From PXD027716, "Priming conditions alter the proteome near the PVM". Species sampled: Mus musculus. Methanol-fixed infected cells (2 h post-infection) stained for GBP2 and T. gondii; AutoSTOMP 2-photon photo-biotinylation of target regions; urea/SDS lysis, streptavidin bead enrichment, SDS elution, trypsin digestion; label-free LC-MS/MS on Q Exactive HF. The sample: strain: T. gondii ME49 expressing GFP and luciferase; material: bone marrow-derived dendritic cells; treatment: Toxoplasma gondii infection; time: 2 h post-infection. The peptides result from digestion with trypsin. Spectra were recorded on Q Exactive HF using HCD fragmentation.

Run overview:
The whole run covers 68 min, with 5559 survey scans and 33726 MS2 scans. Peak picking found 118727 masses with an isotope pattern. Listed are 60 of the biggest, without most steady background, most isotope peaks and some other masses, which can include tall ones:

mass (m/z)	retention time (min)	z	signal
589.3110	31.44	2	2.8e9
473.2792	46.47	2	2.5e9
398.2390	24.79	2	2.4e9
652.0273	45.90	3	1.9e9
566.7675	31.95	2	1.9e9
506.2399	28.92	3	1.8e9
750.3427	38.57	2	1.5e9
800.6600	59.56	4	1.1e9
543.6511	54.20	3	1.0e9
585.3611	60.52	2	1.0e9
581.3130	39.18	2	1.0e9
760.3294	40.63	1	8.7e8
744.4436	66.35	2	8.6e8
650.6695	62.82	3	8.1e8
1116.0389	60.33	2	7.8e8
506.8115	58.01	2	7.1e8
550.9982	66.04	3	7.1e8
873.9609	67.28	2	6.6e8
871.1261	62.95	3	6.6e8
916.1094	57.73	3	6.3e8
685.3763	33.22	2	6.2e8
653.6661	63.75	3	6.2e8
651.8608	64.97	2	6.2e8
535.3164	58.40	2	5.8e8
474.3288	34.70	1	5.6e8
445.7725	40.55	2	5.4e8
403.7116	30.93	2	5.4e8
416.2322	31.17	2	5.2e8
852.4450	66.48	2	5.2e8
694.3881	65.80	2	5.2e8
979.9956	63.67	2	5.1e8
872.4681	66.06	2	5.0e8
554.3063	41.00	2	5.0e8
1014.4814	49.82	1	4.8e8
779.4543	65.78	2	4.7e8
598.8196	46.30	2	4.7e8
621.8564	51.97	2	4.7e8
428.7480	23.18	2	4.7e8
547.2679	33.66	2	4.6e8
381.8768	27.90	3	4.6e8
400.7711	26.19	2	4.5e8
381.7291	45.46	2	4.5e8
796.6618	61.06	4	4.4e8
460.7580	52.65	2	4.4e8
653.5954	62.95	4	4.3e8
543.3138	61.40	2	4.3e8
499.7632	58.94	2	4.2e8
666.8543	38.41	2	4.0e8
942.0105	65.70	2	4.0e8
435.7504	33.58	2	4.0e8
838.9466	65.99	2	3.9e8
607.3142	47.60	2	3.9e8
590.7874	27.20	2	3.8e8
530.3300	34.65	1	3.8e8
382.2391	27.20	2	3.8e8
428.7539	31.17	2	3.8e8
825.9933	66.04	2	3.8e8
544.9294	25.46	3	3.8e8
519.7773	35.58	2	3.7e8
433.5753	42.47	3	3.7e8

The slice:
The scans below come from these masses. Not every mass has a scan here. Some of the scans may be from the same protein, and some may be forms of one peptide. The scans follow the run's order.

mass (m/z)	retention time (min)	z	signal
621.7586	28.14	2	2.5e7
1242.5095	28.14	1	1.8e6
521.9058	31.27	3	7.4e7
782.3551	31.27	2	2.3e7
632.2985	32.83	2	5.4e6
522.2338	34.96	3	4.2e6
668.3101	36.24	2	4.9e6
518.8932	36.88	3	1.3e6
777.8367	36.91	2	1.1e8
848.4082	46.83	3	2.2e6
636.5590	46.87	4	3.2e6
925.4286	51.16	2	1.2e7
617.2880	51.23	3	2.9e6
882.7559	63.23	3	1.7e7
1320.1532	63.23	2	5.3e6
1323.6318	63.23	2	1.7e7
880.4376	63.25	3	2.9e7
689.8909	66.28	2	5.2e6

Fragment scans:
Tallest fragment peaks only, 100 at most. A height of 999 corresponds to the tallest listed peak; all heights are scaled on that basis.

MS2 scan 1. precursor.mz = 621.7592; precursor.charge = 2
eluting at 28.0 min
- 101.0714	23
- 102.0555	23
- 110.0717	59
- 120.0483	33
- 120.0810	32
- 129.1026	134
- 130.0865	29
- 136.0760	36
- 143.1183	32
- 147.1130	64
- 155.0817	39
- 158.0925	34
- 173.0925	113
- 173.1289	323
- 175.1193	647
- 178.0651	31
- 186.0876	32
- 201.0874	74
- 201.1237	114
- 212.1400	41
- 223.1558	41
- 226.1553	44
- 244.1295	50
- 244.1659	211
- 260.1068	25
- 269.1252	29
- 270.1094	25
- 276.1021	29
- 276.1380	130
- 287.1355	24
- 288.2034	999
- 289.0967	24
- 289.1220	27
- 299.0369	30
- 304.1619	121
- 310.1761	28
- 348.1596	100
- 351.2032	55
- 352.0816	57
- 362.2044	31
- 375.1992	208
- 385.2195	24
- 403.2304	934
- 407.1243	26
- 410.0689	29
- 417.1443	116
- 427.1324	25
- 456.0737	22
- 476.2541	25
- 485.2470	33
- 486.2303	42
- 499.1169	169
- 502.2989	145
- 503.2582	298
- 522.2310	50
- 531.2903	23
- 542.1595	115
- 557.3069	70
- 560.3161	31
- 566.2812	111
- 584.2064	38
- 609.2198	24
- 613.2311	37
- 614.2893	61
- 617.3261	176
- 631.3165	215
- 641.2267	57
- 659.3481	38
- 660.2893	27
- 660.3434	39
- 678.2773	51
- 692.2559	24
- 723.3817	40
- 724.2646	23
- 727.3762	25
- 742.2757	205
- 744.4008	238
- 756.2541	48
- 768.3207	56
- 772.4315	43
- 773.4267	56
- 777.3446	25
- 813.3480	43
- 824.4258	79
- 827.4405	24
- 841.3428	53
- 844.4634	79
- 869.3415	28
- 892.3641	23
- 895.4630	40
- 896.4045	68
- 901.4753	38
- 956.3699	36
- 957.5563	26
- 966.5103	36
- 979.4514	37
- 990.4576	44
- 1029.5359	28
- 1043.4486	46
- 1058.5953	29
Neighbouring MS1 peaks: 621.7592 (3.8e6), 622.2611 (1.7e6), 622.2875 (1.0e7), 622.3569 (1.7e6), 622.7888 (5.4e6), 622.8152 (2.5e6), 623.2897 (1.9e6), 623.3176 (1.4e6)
Peptide: AEC(+47.98)M(+15.99)LQQAER (confidence 90%)
Fragment matches: imm(Q) 101.0714, imm(E) 102.0555, y1-NH3 158.0925, a2 173.0925, y1 175.1193, b2 201.0874, y2-NH3 287.1355, y2 304.1619, b3 352.0816, y3 375.1992, y4-H2O 485.2470, y4-NH3 486.2303, b4 499.1169, y4 503.2582, y5-NH3 614.2893, y5 631.3165, y6-NH3 727.3762, y6 744.4008, y7-CH4SO 827.4405

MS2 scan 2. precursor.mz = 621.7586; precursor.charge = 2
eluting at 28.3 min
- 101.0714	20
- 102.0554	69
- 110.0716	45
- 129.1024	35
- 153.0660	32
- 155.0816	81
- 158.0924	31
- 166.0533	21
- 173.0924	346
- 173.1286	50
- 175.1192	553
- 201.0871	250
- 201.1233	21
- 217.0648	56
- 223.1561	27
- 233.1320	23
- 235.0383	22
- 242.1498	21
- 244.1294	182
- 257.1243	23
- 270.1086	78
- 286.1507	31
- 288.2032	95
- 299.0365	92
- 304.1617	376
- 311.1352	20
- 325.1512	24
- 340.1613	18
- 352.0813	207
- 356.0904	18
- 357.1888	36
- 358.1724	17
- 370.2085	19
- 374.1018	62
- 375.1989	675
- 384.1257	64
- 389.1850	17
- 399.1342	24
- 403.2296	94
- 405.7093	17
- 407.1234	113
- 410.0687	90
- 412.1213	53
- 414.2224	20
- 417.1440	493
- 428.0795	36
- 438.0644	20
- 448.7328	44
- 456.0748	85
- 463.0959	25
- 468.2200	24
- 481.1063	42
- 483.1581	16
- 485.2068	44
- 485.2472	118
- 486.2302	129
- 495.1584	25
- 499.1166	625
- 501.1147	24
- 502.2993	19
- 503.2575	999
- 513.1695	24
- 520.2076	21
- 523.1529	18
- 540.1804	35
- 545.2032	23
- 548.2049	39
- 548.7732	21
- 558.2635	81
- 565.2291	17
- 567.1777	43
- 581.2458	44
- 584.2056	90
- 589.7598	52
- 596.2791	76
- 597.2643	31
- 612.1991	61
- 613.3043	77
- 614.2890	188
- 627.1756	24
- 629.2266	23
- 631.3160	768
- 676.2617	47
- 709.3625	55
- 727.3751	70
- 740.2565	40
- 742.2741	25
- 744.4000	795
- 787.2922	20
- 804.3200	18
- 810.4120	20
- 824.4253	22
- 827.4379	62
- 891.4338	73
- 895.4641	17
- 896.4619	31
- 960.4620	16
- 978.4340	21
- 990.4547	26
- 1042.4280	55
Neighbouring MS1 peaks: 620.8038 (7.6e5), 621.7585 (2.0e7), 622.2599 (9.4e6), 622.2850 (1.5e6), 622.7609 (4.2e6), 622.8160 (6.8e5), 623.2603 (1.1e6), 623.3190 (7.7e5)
Same precursor as scan 1 and at about the same time. Recurring here: that scan's b3, b4, y1, y2, y3, y4, y5 and y6.
Peptide: AEC(+47.98)M(+15.99)LQQAER (confidence 90%)
Fragment matches: imm(Q) 101.0714, imm(E) 102.0554, y1-NH3 158.0924, a2 173.0924, y1 175.1192, b2 201.0871, int(LQ) 242.1498, int(QQ) 257.1243, y2-H2O 286.1507, int(C(+47.98)M(+15.99)) 299.0365, y2 304.1617, b3 352.0813, y3-H2O 357.1888, y3-NH3 358.1724, int(LQQ) 370.2085, y3 375.1989, int(M(+15.99)LQ) 389.1850, int(EC(+47.98)M(+15.99)-H2O) 410.0687, int(C(+47.98)M(+15.99)L) 412.1213, int(EC(+47.98)M(+15.99)) 428.0795, b4-H2O 481.1063, y4-H2O 485.2472, y4-NH3 486.2302, b4 499.1166, y4 503.2575, int(C(+47.98)M(+15.99)LQ) 540.1804, b5-CH4SO 548.2049, a5 584.2056, prec-CH4SO²⁺ 589.7598, b5 612.1991, y5-H2O 613.3043, y5-NH3 614.2890, y5 631.3160, b6-CH4SO 676.2617, y6-NH3 727.3751, b6 740.2565, y6 744.4000, b7-CH4SO 804.3200, y7-CH4SO 827.4379, y7 891.4338, y8-CH4SO 978.4340, y8 1042.4280

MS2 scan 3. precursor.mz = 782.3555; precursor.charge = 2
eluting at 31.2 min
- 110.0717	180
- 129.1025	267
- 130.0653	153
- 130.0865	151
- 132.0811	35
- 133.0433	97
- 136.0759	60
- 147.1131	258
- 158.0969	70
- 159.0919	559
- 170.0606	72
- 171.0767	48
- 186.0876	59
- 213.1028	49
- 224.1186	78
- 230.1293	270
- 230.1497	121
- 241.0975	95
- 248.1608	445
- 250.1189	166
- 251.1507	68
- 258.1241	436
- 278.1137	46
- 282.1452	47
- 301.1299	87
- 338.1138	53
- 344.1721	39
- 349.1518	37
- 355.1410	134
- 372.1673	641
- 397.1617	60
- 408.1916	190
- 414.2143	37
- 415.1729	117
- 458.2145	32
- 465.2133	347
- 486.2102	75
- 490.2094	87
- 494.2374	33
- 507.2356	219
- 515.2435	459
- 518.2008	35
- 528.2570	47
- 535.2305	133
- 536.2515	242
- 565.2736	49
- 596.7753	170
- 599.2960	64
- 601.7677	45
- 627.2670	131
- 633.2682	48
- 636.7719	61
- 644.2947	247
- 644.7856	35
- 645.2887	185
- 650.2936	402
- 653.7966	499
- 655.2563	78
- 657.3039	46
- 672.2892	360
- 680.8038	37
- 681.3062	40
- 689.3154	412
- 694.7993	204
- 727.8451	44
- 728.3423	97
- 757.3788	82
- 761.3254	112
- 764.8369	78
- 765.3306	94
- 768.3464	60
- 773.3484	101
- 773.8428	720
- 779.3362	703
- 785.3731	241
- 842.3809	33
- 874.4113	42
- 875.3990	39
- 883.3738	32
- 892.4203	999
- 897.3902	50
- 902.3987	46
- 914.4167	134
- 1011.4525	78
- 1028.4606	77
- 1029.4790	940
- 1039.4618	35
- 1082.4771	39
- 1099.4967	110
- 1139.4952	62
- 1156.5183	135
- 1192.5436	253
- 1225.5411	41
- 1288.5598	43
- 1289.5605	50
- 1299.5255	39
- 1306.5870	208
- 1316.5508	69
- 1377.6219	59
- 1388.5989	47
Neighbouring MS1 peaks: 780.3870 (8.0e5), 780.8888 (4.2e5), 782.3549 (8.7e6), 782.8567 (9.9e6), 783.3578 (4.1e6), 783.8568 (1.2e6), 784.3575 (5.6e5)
Peptide: WANYHLENAGC(+57.02)TK (confidence 99%)
Fragment matches: imm(H) 110.0717, y1-H2O 129.1025, y1-NH3 130.0865, imm(C(cam)) 133.0433, imm(Y) 136.0759, y1 147.1131, imm(W) 159.0919, int(AN) 186.0876, a2 230.1293, y2-H2O 230.1497, y2 248.1608, int(NY-CO) 250.1189, int(HL) 251.1507, b2 258.1241, int(NY) 278.1137, int(YH) 301.1299, a3 344.1721, int(ANY) 349.1518, b3-NH3 355.1410, b3 372.1673, y3 408.1916, int(YHL) 414.2143, int(NYH) 415.1729, y4 465.2133, int(ANYH) 486.2102, int(HLEN) 494.2374, a4 507.2356, y9²⁺ 515.2435, b4-NH3 518.2008, int(NYHL) 528.2570, b4 535.2305, y5 536.2515, y10²⁺ 596.7753, y6-NH3 633.2682, a5 644.2947, y11-H2O²⁺ 644.7856, y11-NH3²⁺ 645.2887, y6 650.2936, y11²⁺ 653.7966, b5 672.2892, y12-NH3²⁺ 680.8038, y12-NH3²⁺ isotope 681.3062, y12²⁺ 689.3154, a6 757.3788, y7-H2O 761.3254, b6-NH3 768.3464, prec-H2O²⁺ 773.3484, prec-NH3²⁺ 773.8428, y7 779.3362, b6 785.3731, y8-H2O 874.4113, y8-NH3 875.3990, y8 892.4203, b7-NH3 897.3902, b7 914.4167, b8 1028.4606, y9 1029.4790, b9-NH3 1082.4771, b9 1099.4967, b10-NH3 1139.4952, b10 1156.5183, y10 1192.5436, a11 1288.5598, y11-NH3 1289.5605, b11-NH3 1299.5255, y11 1306.5870, b11 1316.5508, y12 1377.6219

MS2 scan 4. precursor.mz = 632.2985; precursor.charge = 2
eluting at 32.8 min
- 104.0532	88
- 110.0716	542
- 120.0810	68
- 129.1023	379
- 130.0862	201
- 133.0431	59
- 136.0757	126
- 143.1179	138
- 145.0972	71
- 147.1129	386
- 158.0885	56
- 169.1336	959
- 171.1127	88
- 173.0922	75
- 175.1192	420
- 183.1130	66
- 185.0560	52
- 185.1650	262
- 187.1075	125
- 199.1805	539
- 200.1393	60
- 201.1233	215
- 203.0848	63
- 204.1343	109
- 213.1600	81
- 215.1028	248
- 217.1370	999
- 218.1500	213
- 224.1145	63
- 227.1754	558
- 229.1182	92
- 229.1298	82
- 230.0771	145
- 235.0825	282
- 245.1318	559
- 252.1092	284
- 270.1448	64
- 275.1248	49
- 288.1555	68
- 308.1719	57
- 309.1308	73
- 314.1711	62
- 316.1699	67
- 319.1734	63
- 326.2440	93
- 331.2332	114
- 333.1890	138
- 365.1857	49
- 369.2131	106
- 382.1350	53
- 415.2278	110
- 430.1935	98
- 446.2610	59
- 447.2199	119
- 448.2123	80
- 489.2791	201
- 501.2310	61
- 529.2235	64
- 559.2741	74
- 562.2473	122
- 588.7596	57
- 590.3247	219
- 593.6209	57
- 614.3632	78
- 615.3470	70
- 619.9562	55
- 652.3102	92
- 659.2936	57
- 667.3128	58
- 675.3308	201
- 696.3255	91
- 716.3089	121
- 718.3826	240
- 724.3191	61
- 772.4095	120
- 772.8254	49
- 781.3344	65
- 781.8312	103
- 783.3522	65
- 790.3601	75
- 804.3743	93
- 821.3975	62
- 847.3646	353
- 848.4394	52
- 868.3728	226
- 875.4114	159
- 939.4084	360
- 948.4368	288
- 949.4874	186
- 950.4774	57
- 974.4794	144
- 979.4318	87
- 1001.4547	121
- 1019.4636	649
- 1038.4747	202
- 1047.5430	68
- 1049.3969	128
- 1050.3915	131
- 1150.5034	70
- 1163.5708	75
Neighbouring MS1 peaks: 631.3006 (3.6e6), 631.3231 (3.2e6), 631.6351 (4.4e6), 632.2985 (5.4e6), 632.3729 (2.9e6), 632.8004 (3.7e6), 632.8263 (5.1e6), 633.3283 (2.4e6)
Peptide: LMATGDLDQDGK (confidence 99%)
Fragment matches: imm(M) 104.0532, y1-H2O 129.1023, y1-NH3 130.0862, y1 147.1129, y2-NH3 187.1075, y2 204.1343, a2 217.1370, b2 245.1318, b3 316.1699, y4-NH3 430.1935, y4 447.2199, y10-H2O²⁺ 501.2310, y5 562.2473, y6 675.3308, y7 790.3601, y10-H2O 1001.4547, y10 1019.4636, y11 1150.5034

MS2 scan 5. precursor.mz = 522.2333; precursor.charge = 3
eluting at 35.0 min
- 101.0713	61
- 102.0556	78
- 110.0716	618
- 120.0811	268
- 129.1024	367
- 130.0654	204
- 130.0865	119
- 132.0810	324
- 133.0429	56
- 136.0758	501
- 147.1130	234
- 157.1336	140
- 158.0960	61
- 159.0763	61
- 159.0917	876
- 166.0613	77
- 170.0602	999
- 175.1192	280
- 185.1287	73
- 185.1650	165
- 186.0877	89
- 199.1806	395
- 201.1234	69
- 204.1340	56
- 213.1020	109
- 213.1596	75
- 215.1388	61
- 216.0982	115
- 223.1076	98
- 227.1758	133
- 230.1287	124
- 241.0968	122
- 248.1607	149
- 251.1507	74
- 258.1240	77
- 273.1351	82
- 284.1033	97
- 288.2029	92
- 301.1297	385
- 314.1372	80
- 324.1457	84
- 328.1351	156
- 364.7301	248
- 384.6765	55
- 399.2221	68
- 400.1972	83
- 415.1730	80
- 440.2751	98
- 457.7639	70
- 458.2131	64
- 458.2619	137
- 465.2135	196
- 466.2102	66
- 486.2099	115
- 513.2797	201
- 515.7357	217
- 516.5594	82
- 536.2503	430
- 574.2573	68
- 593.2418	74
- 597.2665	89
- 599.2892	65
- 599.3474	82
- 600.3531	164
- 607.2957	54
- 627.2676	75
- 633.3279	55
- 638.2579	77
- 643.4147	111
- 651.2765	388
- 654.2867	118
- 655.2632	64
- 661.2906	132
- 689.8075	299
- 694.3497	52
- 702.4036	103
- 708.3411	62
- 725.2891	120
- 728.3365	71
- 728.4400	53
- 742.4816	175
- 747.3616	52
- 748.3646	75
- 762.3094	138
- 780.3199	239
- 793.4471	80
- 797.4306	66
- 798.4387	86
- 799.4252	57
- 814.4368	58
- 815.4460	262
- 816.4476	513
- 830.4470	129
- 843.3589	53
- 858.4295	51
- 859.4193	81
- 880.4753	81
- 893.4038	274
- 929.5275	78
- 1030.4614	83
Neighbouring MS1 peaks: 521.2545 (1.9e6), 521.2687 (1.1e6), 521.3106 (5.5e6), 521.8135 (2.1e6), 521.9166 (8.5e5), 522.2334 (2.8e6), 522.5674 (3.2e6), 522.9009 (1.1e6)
Relative to scan 3, the neutral mass is about 0.98 Da heavier. Shared peaks include scan 3's b2, y1, y2, y4 and y5. Shifted by that mass, divided by the ion's charge: that scan's y6 to 651.2765, y7 to 780.3199, y8 to 893.4038, y9 to 1030.4614, y9²⁺ to 515.7357.
Peptide: WANYHLEN(+0.98)AGC(+57.02)TK (confidence 99%)
Fragment matches: imm(E) 102.0556, imm(H) 110.0716, y1-H2O 129.1024, y1-NH3 130.0865, imm(C(cam)) 133.0429, imm(Y) 136.0758, y1 147.1130, imm(W) 159.0917, a2 230.1287, y2 248.1607, b2 258.1240, b5-NH3²⁺ 328.1351, b6-NH3²⁺ 384.6765, int(NYH) 415.1730, y4 465.2135, int(ANYH) 486.2099, y9²⁺ 515.7357, prec-NH3³⁺ 516.5594, y5 536.2503, y10²⁺ 597.2665, y6 651.2765, y11²⁺ 654.2867, b5-NH3 655.2632, y12²⁺ 689.8075, y7-H2O 762.3094, y7 780.3199, y8 893.4038, y9 1030.4614

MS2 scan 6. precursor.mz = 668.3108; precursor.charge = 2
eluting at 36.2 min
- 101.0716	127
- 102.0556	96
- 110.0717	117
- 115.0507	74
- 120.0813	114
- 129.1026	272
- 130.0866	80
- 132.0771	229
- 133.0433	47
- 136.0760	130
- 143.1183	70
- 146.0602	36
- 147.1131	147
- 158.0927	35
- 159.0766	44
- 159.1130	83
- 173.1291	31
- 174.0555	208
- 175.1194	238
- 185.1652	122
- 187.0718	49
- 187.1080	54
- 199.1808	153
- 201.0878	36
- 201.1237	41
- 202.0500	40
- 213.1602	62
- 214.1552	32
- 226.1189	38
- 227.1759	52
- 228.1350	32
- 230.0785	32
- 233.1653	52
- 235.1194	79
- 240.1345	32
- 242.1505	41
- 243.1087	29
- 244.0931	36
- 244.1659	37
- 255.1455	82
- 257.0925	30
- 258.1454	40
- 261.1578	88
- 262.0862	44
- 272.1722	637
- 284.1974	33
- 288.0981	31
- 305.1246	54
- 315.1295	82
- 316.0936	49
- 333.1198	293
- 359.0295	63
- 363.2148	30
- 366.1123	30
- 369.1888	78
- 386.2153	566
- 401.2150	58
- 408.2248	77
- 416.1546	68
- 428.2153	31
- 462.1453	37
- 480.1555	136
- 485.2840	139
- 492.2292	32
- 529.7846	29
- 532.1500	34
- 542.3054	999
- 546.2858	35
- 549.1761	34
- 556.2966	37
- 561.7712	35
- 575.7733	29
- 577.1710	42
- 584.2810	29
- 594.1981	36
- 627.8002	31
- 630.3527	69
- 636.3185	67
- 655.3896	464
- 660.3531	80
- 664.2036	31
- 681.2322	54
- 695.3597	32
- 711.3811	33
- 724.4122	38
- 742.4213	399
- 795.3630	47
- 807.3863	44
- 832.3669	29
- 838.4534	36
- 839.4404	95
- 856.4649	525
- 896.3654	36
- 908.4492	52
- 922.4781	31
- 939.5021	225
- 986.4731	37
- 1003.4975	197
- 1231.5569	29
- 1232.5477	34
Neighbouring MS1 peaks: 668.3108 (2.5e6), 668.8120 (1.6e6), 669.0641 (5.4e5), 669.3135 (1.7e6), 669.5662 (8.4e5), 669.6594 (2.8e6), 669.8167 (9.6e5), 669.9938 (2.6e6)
Peptide: NW(+31.99)M(+15.99)NSLGVNPR (confidence 90%)
Fragment matches: y1-NH3 158.0927, int(SL-CO) 173.1291, y1 175.1194, int(SL) 201.1237, int(SLG-H2O) 240.1345, y2-NH3 255.1455, int(SLG) 258.1454, int(M(+15.99)N) 262.0862, y2 272.1722, a2 305.1246, b2-NH3 316.0936, b2 333.1198, int(W(+31.99)M(+15.99)) 366.1123, y3-NH3 369.1888, y3 386.2153, b3-CH4SO 416.1546, b3-H2O 462.1453, b3 480.1555, y4 485.2840, y5 542.3054, b4-NH3 577.1710, b4 594.1981, y6 655.3896, b5-NH3 664.2036, b5 681.2322, y7-H2O 724.4122, y7 742.4213, y8-H2O 838.4534, y8-NH3 839.4404, y8 856.4649, y9-CH4SO 939.5021, y9-NH3 986.4731, y9 1003.4975

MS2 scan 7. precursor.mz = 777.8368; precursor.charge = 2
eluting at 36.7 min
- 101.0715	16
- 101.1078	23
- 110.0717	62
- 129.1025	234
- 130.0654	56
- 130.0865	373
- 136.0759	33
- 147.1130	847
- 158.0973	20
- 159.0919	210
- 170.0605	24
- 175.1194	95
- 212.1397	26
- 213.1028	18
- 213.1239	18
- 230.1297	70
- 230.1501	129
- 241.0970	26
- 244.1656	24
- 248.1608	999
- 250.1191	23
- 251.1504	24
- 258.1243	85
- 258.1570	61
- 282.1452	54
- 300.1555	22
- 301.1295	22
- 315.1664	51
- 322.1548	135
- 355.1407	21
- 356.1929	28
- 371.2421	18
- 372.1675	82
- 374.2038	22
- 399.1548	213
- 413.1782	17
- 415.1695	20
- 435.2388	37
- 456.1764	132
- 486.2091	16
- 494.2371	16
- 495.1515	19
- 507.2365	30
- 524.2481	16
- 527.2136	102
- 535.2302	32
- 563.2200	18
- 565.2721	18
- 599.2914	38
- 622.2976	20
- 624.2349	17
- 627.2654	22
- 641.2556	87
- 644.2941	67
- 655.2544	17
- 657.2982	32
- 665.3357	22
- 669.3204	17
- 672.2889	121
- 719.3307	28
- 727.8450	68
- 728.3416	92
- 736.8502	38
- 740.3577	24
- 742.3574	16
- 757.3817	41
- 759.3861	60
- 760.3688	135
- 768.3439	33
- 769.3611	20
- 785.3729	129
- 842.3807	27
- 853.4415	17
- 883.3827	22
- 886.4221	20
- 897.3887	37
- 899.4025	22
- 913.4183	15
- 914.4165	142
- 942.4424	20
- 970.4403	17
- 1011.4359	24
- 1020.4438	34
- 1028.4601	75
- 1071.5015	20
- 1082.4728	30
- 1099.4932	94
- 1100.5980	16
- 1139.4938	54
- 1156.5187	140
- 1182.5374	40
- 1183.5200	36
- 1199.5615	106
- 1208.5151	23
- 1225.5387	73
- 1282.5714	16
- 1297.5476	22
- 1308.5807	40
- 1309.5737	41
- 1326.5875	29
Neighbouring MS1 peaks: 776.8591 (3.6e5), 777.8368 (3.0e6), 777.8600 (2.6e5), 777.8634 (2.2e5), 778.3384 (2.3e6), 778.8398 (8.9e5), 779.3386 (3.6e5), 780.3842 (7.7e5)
Relative to scan 3, the neutral mass is about 9.04 Da lighter. Shared peaks include scan 3's b5, b6, b7, b8, b9, b10, y1 and y2. Moved by the same mass: scan 3's y3 to 399.1548, y4 to 456.1764, y5 to 527.2136, y6 to 641.2556, y8 to 883.3827.
Peptide: WANYHLENAGC(+47.98)TK (confidence 90%)
Fragment matches: imm(K) 101.1078, imm(H) 110.0717, y1-H2O 129.1025, y1-NH3 130.0865, imm(Y) 136.0759, y1 147.1130, imm(W) 159.0919, a2 230.1297, y2-H2O 230.1501, y2 248.1608, int(HL) 251.1504, b2 258.1243, int(YH) 301.1295, b3-NH3 355.1407, b3 372.1675, y3 399.1548, int(NYH) 415.1695, y4 456.1764, int(ANYH) 486.2091, int(HLEN) 494.2371, a4 507.2365, y5 527.2136, b4 535.2302, y6-NH3 624.2349, y6 641.2556, a5 644.2941, b5 672.2889, a6 757.3817, b6-NH3 768.3439, b6 785.3729, y8 883.3827, a7 886.4221, b7-NH3 897.3887, b7 914.4165, b8-NH3 1011.4359, y9 1020.4438, b8 1028.4601, a9 1071.5015, b9-NH3 1082.4728, b9 1099.4932, b10-NH3 1139.4938, b10 1156.5187, y11 1297.5476

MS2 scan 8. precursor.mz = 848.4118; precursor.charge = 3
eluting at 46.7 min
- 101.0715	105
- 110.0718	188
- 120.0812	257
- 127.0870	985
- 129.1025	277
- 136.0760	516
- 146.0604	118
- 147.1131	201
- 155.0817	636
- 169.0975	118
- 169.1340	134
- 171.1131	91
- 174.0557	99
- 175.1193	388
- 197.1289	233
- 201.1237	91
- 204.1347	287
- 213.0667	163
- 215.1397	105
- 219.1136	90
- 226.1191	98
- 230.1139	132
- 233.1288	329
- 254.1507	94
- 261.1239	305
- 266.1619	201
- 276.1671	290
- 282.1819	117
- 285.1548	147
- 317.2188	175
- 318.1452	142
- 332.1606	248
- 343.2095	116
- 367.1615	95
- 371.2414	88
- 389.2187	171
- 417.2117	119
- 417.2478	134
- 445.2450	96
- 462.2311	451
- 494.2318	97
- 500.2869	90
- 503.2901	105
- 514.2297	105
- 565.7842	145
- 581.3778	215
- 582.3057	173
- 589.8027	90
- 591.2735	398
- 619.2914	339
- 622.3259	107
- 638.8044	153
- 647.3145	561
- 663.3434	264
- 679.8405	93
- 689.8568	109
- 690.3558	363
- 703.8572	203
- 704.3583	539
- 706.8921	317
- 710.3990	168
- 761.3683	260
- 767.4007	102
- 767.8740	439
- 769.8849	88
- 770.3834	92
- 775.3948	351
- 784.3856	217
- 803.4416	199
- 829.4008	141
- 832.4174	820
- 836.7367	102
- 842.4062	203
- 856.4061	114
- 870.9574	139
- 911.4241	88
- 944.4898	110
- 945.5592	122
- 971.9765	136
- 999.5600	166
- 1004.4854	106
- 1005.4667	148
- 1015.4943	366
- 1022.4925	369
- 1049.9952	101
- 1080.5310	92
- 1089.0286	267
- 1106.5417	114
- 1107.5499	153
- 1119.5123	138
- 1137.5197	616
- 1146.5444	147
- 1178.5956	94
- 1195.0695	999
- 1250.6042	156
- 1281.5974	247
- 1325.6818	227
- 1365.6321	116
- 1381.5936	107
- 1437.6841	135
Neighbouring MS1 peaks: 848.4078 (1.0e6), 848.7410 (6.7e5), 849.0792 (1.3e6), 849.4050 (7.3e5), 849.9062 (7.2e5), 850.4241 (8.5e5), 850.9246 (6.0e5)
Peptide: YPALHKPENQDIDW(+3.99)GALEGETR (confidence 90%)
Fragment matches: imm(Q) 101.0715, imm(H) 110.0718, imm(Y) 136.0760, int(PA) 169.0975, y1 175.1193, a2 233.1288, b2 261.1239, int(HK) 266.1619, y2 276.1671, int(PAL) 282.1819, b3 332.1606, a4 417.2478, b4 445.2450, y4 462.2311, b5 582.3057, b10²⁺ 589.8027, y5 591.2735, b11-NH3²⁺ 638.8044, b11²⁺ 647.3145, b12²⁺ 703.8572, y6 704.3583, b6 710.3990, b13²⁺ 761.3683, y7 775.3948, y8 832.4174, prec-H2O³⁺ 842.4062, b14²⁺ 856.4061, b16-H2O²⁺ 911.4241, y9-H2O 1004.4854, y9-NH3 1005.4667, y9 1022.4925, y18²⁺ 1049.9952, y19²⁺ 1106.5417, y10-H2O 1119.5123, y10 1137.5197, b10 1178.5956, y11 1250.6042, y12 1365.6321

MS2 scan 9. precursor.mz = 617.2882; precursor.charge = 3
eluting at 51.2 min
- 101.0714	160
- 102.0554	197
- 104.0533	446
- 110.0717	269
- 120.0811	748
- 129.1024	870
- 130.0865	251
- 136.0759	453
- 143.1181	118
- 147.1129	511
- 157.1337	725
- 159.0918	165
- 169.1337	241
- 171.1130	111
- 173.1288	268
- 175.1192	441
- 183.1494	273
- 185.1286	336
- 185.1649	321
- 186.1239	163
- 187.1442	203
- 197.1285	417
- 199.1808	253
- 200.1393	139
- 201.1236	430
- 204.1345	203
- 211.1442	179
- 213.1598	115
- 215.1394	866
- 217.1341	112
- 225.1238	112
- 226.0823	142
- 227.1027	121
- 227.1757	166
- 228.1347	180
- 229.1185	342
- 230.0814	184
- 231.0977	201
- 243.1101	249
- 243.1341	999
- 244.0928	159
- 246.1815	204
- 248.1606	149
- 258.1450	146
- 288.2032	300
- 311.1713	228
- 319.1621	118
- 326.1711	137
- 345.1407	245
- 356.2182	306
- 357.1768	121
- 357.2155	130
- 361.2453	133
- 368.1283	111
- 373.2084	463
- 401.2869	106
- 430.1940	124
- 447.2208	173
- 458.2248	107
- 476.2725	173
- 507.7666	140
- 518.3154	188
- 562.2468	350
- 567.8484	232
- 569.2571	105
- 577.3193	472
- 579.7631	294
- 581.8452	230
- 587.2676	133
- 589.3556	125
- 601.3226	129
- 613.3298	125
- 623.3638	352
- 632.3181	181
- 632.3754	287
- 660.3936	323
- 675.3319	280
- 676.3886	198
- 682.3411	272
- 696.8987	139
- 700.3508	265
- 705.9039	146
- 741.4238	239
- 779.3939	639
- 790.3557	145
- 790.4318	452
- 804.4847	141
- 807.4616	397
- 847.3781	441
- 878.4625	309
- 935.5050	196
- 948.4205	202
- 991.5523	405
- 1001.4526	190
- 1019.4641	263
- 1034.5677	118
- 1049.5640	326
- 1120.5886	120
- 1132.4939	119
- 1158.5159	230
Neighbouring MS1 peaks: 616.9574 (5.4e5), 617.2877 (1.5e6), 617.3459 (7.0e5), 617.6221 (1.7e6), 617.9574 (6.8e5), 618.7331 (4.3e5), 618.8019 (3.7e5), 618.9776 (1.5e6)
Against scan 4, the neutral mass is about 586.26 Da heavier. Recurring here: that scan's y1, y2, y4, y5, y6, y7 and y10.
Peptide: EITENLMATGDLDQDGK (confidence 99%)
Fragment matches: imm(Q) 101.0714, a1 102.0554, imm(M) 104.0533, y1-H2O 129.1024, y1-NH3 130.0865, y1 147.1129, y2-H2O 186.1239, y2 204.1345, a2 215.1394, b2-H2O 225.1238, b2 243.1341, y3 319.1621, b3-H2O 326.1711, int(TEN) 345.1407, int(ENL) 357.1768, y4-NH3 430.1940, y4 447.2208, int(ITEN) 458.2248, y5 562.2468, b5-H2O 569.2571, b5 587.2676, y6 675.3319, b6-H2O 682.3411, b6 700.3508, y7 790.3557, y8 847.3781, y9 948.4205, y10-H2O 1001.4526, y10 1019.4641, y11-H2O 1132.4939

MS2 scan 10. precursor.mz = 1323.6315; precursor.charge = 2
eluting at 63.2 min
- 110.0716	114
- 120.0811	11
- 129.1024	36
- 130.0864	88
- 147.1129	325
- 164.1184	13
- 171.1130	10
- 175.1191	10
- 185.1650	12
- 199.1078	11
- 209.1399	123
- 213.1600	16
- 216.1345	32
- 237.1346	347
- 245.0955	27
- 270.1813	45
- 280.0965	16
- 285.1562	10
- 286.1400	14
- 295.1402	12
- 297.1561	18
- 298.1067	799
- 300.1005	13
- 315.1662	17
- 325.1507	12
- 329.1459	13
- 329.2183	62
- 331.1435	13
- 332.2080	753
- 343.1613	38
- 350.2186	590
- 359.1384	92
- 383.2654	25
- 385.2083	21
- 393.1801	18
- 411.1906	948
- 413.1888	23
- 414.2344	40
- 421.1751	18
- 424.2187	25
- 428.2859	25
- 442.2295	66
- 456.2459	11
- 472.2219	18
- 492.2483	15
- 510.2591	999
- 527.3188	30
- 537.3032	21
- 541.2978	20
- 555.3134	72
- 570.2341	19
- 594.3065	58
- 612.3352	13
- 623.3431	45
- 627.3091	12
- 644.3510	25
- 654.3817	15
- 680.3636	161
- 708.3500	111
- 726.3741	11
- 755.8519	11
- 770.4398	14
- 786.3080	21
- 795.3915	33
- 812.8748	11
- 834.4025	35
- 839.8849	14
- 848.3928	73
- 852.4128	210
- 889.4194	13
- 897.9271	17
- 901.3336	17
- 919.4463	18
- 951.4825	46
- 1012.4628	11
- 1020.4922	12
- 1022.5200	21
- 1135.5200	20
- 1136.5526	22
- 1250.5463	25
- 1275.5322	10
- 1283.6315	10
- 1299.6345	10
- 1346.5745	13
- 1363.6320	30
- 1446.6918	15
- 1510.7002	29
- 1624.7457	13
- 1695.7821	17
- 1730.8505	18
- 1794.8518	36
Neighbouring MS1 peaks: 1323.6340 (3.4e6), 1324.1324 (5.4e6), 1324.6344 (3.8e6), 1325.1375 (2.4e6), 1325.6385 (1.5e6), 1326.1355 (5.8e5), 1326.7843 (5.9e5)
Peptide: HVIPM(+15.99)NPNTDDLFNAVGDGIVLC(+47.98)K (confidence 85%); or HVIP(+15.99)MNPNTDDLFNAVGDGIVLC(+47.98)K (confidence 5%)
The peaks do not settle the modification site.
Fragment matches under the best match: imm(H) 110.0716, imm(F) 120.0811, y1-H2O 129.1024, y1-NH3 130.0864, y1 147.1129, int(AV) 171.1130, int(VI-CO) 185.1650, a2 209.1399, int(VI) 213.1600, b2 237.1346, int(PM(+15.99)) 245.0955, int(GIV) 270.1813, y2-H2O 280.0965, int(NAV) 285.1562, int(DGI) 286.1400, y2 298.1067, int(VGDG) 329.1459, b3-H2O 332.2080, int(AVGD) 343.1613, b3 350.2186, int(PM(+15.99)N) 359.1384, int(GIVL) 383.2654, int(DGIV) 385.2083, y3-H2O 393.1801, y3 411.1906, int(IPM(+15.99)N) 472.2219, y4-H2O 492.2483, y4 510.2591, int(PM(+15.99)NPN) 570.2341, b5 594.3065, y5 623.3431, b6-CH4SO 644.3510, y6 680.3636, b6 708.3500, b13²⁺ 755.8519, y7 795.3915, b14²⁺ 812.8748, y8-H2O 834.4025, b15-NH3²⁺ 839.8849, b15²⁺ 848.3928, y8 852.4128, b16-NH3²⁺ 889.4194, b16²⁺ 897.9271, b8 919.4463, y9 951.4825, b19²⁺ 1012.4628, b9 1020.4922, y10 1022.5200, b10 1135.5200, y11 1136.5526, b11 1250.5463, y12 1283.6315, b12-CH4SO 1299.6345, b12 1363.6320, b13-CH4SO 1446.6918, b13 1510.7002, b14 1624.7457, b15 1695.7821, b16-CH4SO 1730.8505, b16 1794.8518

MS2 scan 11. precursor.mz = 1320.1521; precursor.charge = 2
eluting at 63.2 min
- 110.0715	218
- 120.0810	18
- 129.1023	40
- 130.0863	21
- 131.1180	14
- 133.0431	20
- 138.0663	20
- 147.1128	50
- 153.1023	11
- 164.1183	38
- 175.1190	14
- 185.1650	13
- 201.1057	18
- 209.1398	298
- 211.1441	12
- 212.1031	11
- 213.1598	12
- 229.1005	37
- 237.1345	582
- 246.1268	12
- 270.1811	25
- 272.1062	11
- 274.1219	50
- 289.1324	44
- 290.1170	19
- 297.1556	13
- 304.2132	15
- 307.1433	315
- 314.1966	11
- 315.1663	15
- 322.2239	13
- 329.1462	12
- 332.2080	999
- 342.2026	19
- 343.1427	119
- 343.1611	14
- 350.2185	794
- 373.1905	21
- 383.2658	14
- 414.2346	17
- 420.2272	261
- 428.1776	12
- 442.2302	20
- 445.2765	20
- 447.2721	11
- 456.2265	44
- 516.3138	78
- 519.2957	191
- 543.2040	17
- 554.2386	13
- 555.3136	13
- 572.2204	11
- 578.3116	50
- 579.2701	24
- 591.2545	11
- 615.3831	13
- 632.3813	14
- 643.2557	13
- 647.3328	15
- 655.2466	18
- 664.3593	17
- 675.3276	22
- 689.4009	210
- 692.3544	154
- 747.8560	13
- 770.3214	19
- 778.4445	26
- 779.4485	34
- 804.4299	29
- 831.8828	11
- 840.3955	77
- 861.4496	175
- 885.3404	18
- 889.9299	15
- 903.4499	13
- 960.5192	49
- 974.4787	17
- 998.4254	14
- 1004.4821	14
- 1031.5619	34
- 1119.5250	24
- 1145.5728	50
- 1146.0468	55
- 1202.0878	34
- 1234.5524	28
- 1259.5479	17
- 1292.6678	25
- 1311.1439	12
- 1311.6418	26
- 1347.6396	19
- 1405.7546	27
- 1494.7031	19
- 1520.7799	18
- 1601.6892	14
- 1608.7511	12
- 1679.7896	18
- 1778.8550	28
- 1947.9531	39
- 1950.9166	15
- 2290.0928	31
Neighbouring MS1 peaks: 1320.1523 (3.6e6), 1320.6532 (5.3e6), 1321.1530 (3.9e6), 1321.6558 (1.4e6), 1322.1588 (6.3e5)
Against scan 10, the neutral mass is about 6.96 Da lighter. Shared peaks include that scan's b2, b3 and y1.
Peptide: HVIPMNPNTDDLFNAVGDGIVLC(+57.02)K (confidence 99%)
Fragment matches: imm(H) 110.0715, imm(F) 120.0810, y1-H2O 129.1023, y1-NH3 130.0863, imm(C(cam)) 133.0431, y1 147.1128, int(VI-CO) 185.1650, int(PM-CO) 201.1057, a2 209.1398, int(IP) 211.1441, int(NP) 212.1031, int(VI) 213.1598, int(PM) 229.1005, b2 237.1345, int(LC(+57.02)-CO) 246.1268, int(GIV) 270.1811, int(LC(+57.02)) 274.1219, y2-H2O 289.1324, y2-NH3 290.1170, y2 307.1433, a3 322.2239, int(VGDG) 329.1462, b3-H2O 332.2080, int(PMN) 343.1427, int(AVGD) 343.1611, b3 350.2185, int(VLC(+57.02)) 373.1905, int(GIVL) 383.2658, y3 420.2272, int(PNTD) 428.1776, b4 447.2721, int(IPMN) 456.2265, y4 519.2957, int(PNTDD) 543.2040, int(PMNPN) 554.2386, b5 578.3116, y5 632.3813, a6 664.3593, b6-NH3 675.3276, y6 689.4009, b6 692.3544, b13²⁺ 747.8560, y7 804.4299, b15-NH3²⁺ 831.8828, b15²⁺ 840.3955, y8 861.4496, b16²⁺ 889.9299, b8 903.4499, y9 960.5192, y18²⁺ 974.4787, y10 1031.5619, b10 1119.5250, y22²⁺ 1202.0878, b11 1234.5524, y12 1292.6678, prec-H2O²⁺ 1311.1439, prec-NH3²⁺ 1311.6418, b12 1347.6396, y13 1405.7546, b13 1494.7031, y14 1520.7799, b14 1608.7511, b15 1679.7896, b16 1778.8550, y18 1947.9531, b18 1950.9166, y21 2290.0928

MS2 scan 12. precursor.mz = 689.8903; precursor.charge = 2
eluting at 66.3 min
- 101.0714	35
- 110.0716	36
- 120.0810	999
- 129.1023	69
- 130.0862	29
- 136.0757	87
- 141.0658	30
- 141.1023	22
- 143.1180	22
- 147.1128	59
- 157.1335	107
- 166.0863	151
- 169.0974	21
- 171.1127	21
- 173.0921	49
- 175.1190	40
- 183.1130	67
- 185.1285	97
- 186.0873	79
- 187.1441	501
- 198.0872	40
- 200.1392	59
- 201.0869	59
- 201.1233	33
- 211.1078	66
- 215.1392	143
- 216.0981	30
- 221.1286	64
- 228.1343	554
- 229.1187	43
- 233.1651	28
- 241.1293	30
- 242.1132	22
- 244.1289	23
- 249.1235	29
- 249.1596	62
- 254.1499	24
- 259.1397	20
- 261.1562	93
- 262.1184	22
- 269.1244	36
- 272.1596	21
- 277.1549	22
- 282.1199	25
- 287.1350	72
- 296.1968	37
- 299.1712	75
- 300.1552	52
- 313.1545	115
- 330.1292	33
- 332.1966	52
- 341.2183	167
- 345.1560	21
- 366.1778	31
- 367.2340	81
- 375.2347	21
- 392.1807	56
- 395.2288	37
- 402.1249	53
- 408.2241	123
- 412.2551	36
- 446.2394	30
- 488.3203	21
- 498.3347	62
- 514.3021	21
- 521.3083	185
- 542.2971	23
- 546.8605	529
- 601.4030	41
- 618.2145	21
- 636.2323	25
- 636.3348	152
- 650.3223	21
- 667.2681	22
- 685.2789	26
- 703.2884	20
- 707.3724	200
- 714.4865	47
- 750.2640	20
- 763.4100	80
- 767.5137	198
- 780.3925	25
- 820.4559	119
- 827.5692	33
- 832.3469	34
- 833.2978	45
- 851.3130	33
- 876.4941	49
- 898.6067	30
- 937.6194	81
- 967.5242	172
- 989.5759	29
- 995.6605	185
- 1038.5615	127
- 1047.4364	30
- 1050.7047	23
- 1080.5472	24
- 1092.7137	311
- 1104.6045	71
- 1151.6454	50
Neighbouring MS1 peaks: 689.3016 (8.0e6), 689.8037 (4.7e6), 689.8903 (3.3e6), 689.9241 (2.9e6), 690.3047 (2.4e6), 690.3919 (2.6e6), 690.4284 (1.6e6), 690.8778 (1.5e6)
Peptide: LNLAFIAN(+0.98)LFNK (confidence 99%)
Fragment matches: imm(F) 120.0810, y1-H2O 129.1023, y1-NH3 130.0862, y1 147.1128, a2 200.1392, b2-NH3 211.1078, b2 228.1343, y2-NH3 244.1289, y2 261.1562, int(NLA) 299.1712, int(IAN(+0.98)) 300.1552, int(LAF) 332.1966, b3 341.2183, b4-NH3 395.2288, y3 408.2241, b4 412.2551, int(NLAF) 446.2394, y4 521.3083, b5-NH3 542.2971, y5 636.3348, y6 707.3724, y7 820.4559, y8 967.5242, y9 1038.5615, y10 1151.6454

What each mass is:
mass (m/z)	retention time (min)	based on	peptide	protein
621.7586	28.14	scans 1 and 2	AEC(+47.98)M(+15.99)LQQAER	Lcp1
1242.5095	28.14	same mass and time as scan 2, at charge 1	AEC(+47.98)M(+15.99)LQQAER	Lcp1
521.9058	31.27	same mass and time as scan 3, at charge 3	WANYHLENAGC(+57.02)TK	Lcp1
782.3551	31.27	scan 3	WANYHLENAGC(+57.02)TK	Lcp1
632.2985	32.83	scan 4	LMATGDLDQDGK	Lcp1
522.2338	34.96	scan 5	WANYHLEN(+0.98)AGC(+57.02)TK	Lcp1
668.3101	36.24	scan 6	NW(+31.99)M(+15.99)NSLGVNPR	Lcp1
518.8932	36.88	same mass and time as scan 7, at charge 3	WANYHLENAGC(+47.98)TK	Lcp1
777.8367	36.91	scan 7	WANYHLENAGC(+47.98)TK	Lcp1
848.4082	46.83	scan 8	YPALHKPENQDIDW(+3.99)GALEGETR	Lcp1
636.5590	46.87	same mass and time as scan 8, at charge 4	YPALHKPENQDIDW(+3.99)GALEGETR	Lcp1
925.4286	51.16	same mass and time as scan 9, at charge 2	EITENLMATGDLDQDGK	Lcp1
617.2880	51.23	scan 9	EITENLMATGDLDQDGK	Lcp1
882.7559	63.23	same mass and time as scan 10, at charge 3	HVIPM(+15.99)NPNTDDLFNAVGDGIVLC(+47.98)K (site uncertain)	Lcp1
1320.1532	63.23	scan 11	HVIPMNPNTDDLFNAVGDGIVLC(+57.02)K	Lcp1
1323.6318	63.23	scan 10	HVIPM(+15.99)NPNTDDLFNAVGDGIVLC(+47.98)K (site uncertain)	Lcp1
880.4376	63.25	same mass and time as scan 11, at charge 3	HVIPMNPNTDDLFNAVGDGIVLC(+57.02)K	Lcp1
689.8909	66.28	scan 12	LNLAFIAN(+0.98)LFNK	Lcp1

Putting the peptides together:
- Scans 1, 2, 3, 4, 5, 6, 7, 8, 9, 10, 11 and 12: 8 peptides of Plastin-2 (Lcp1, Q61233). These scans cover residues 52-68, 142-165, 273-285, 334-343, 362-395 and 402-412 of its 627 residues.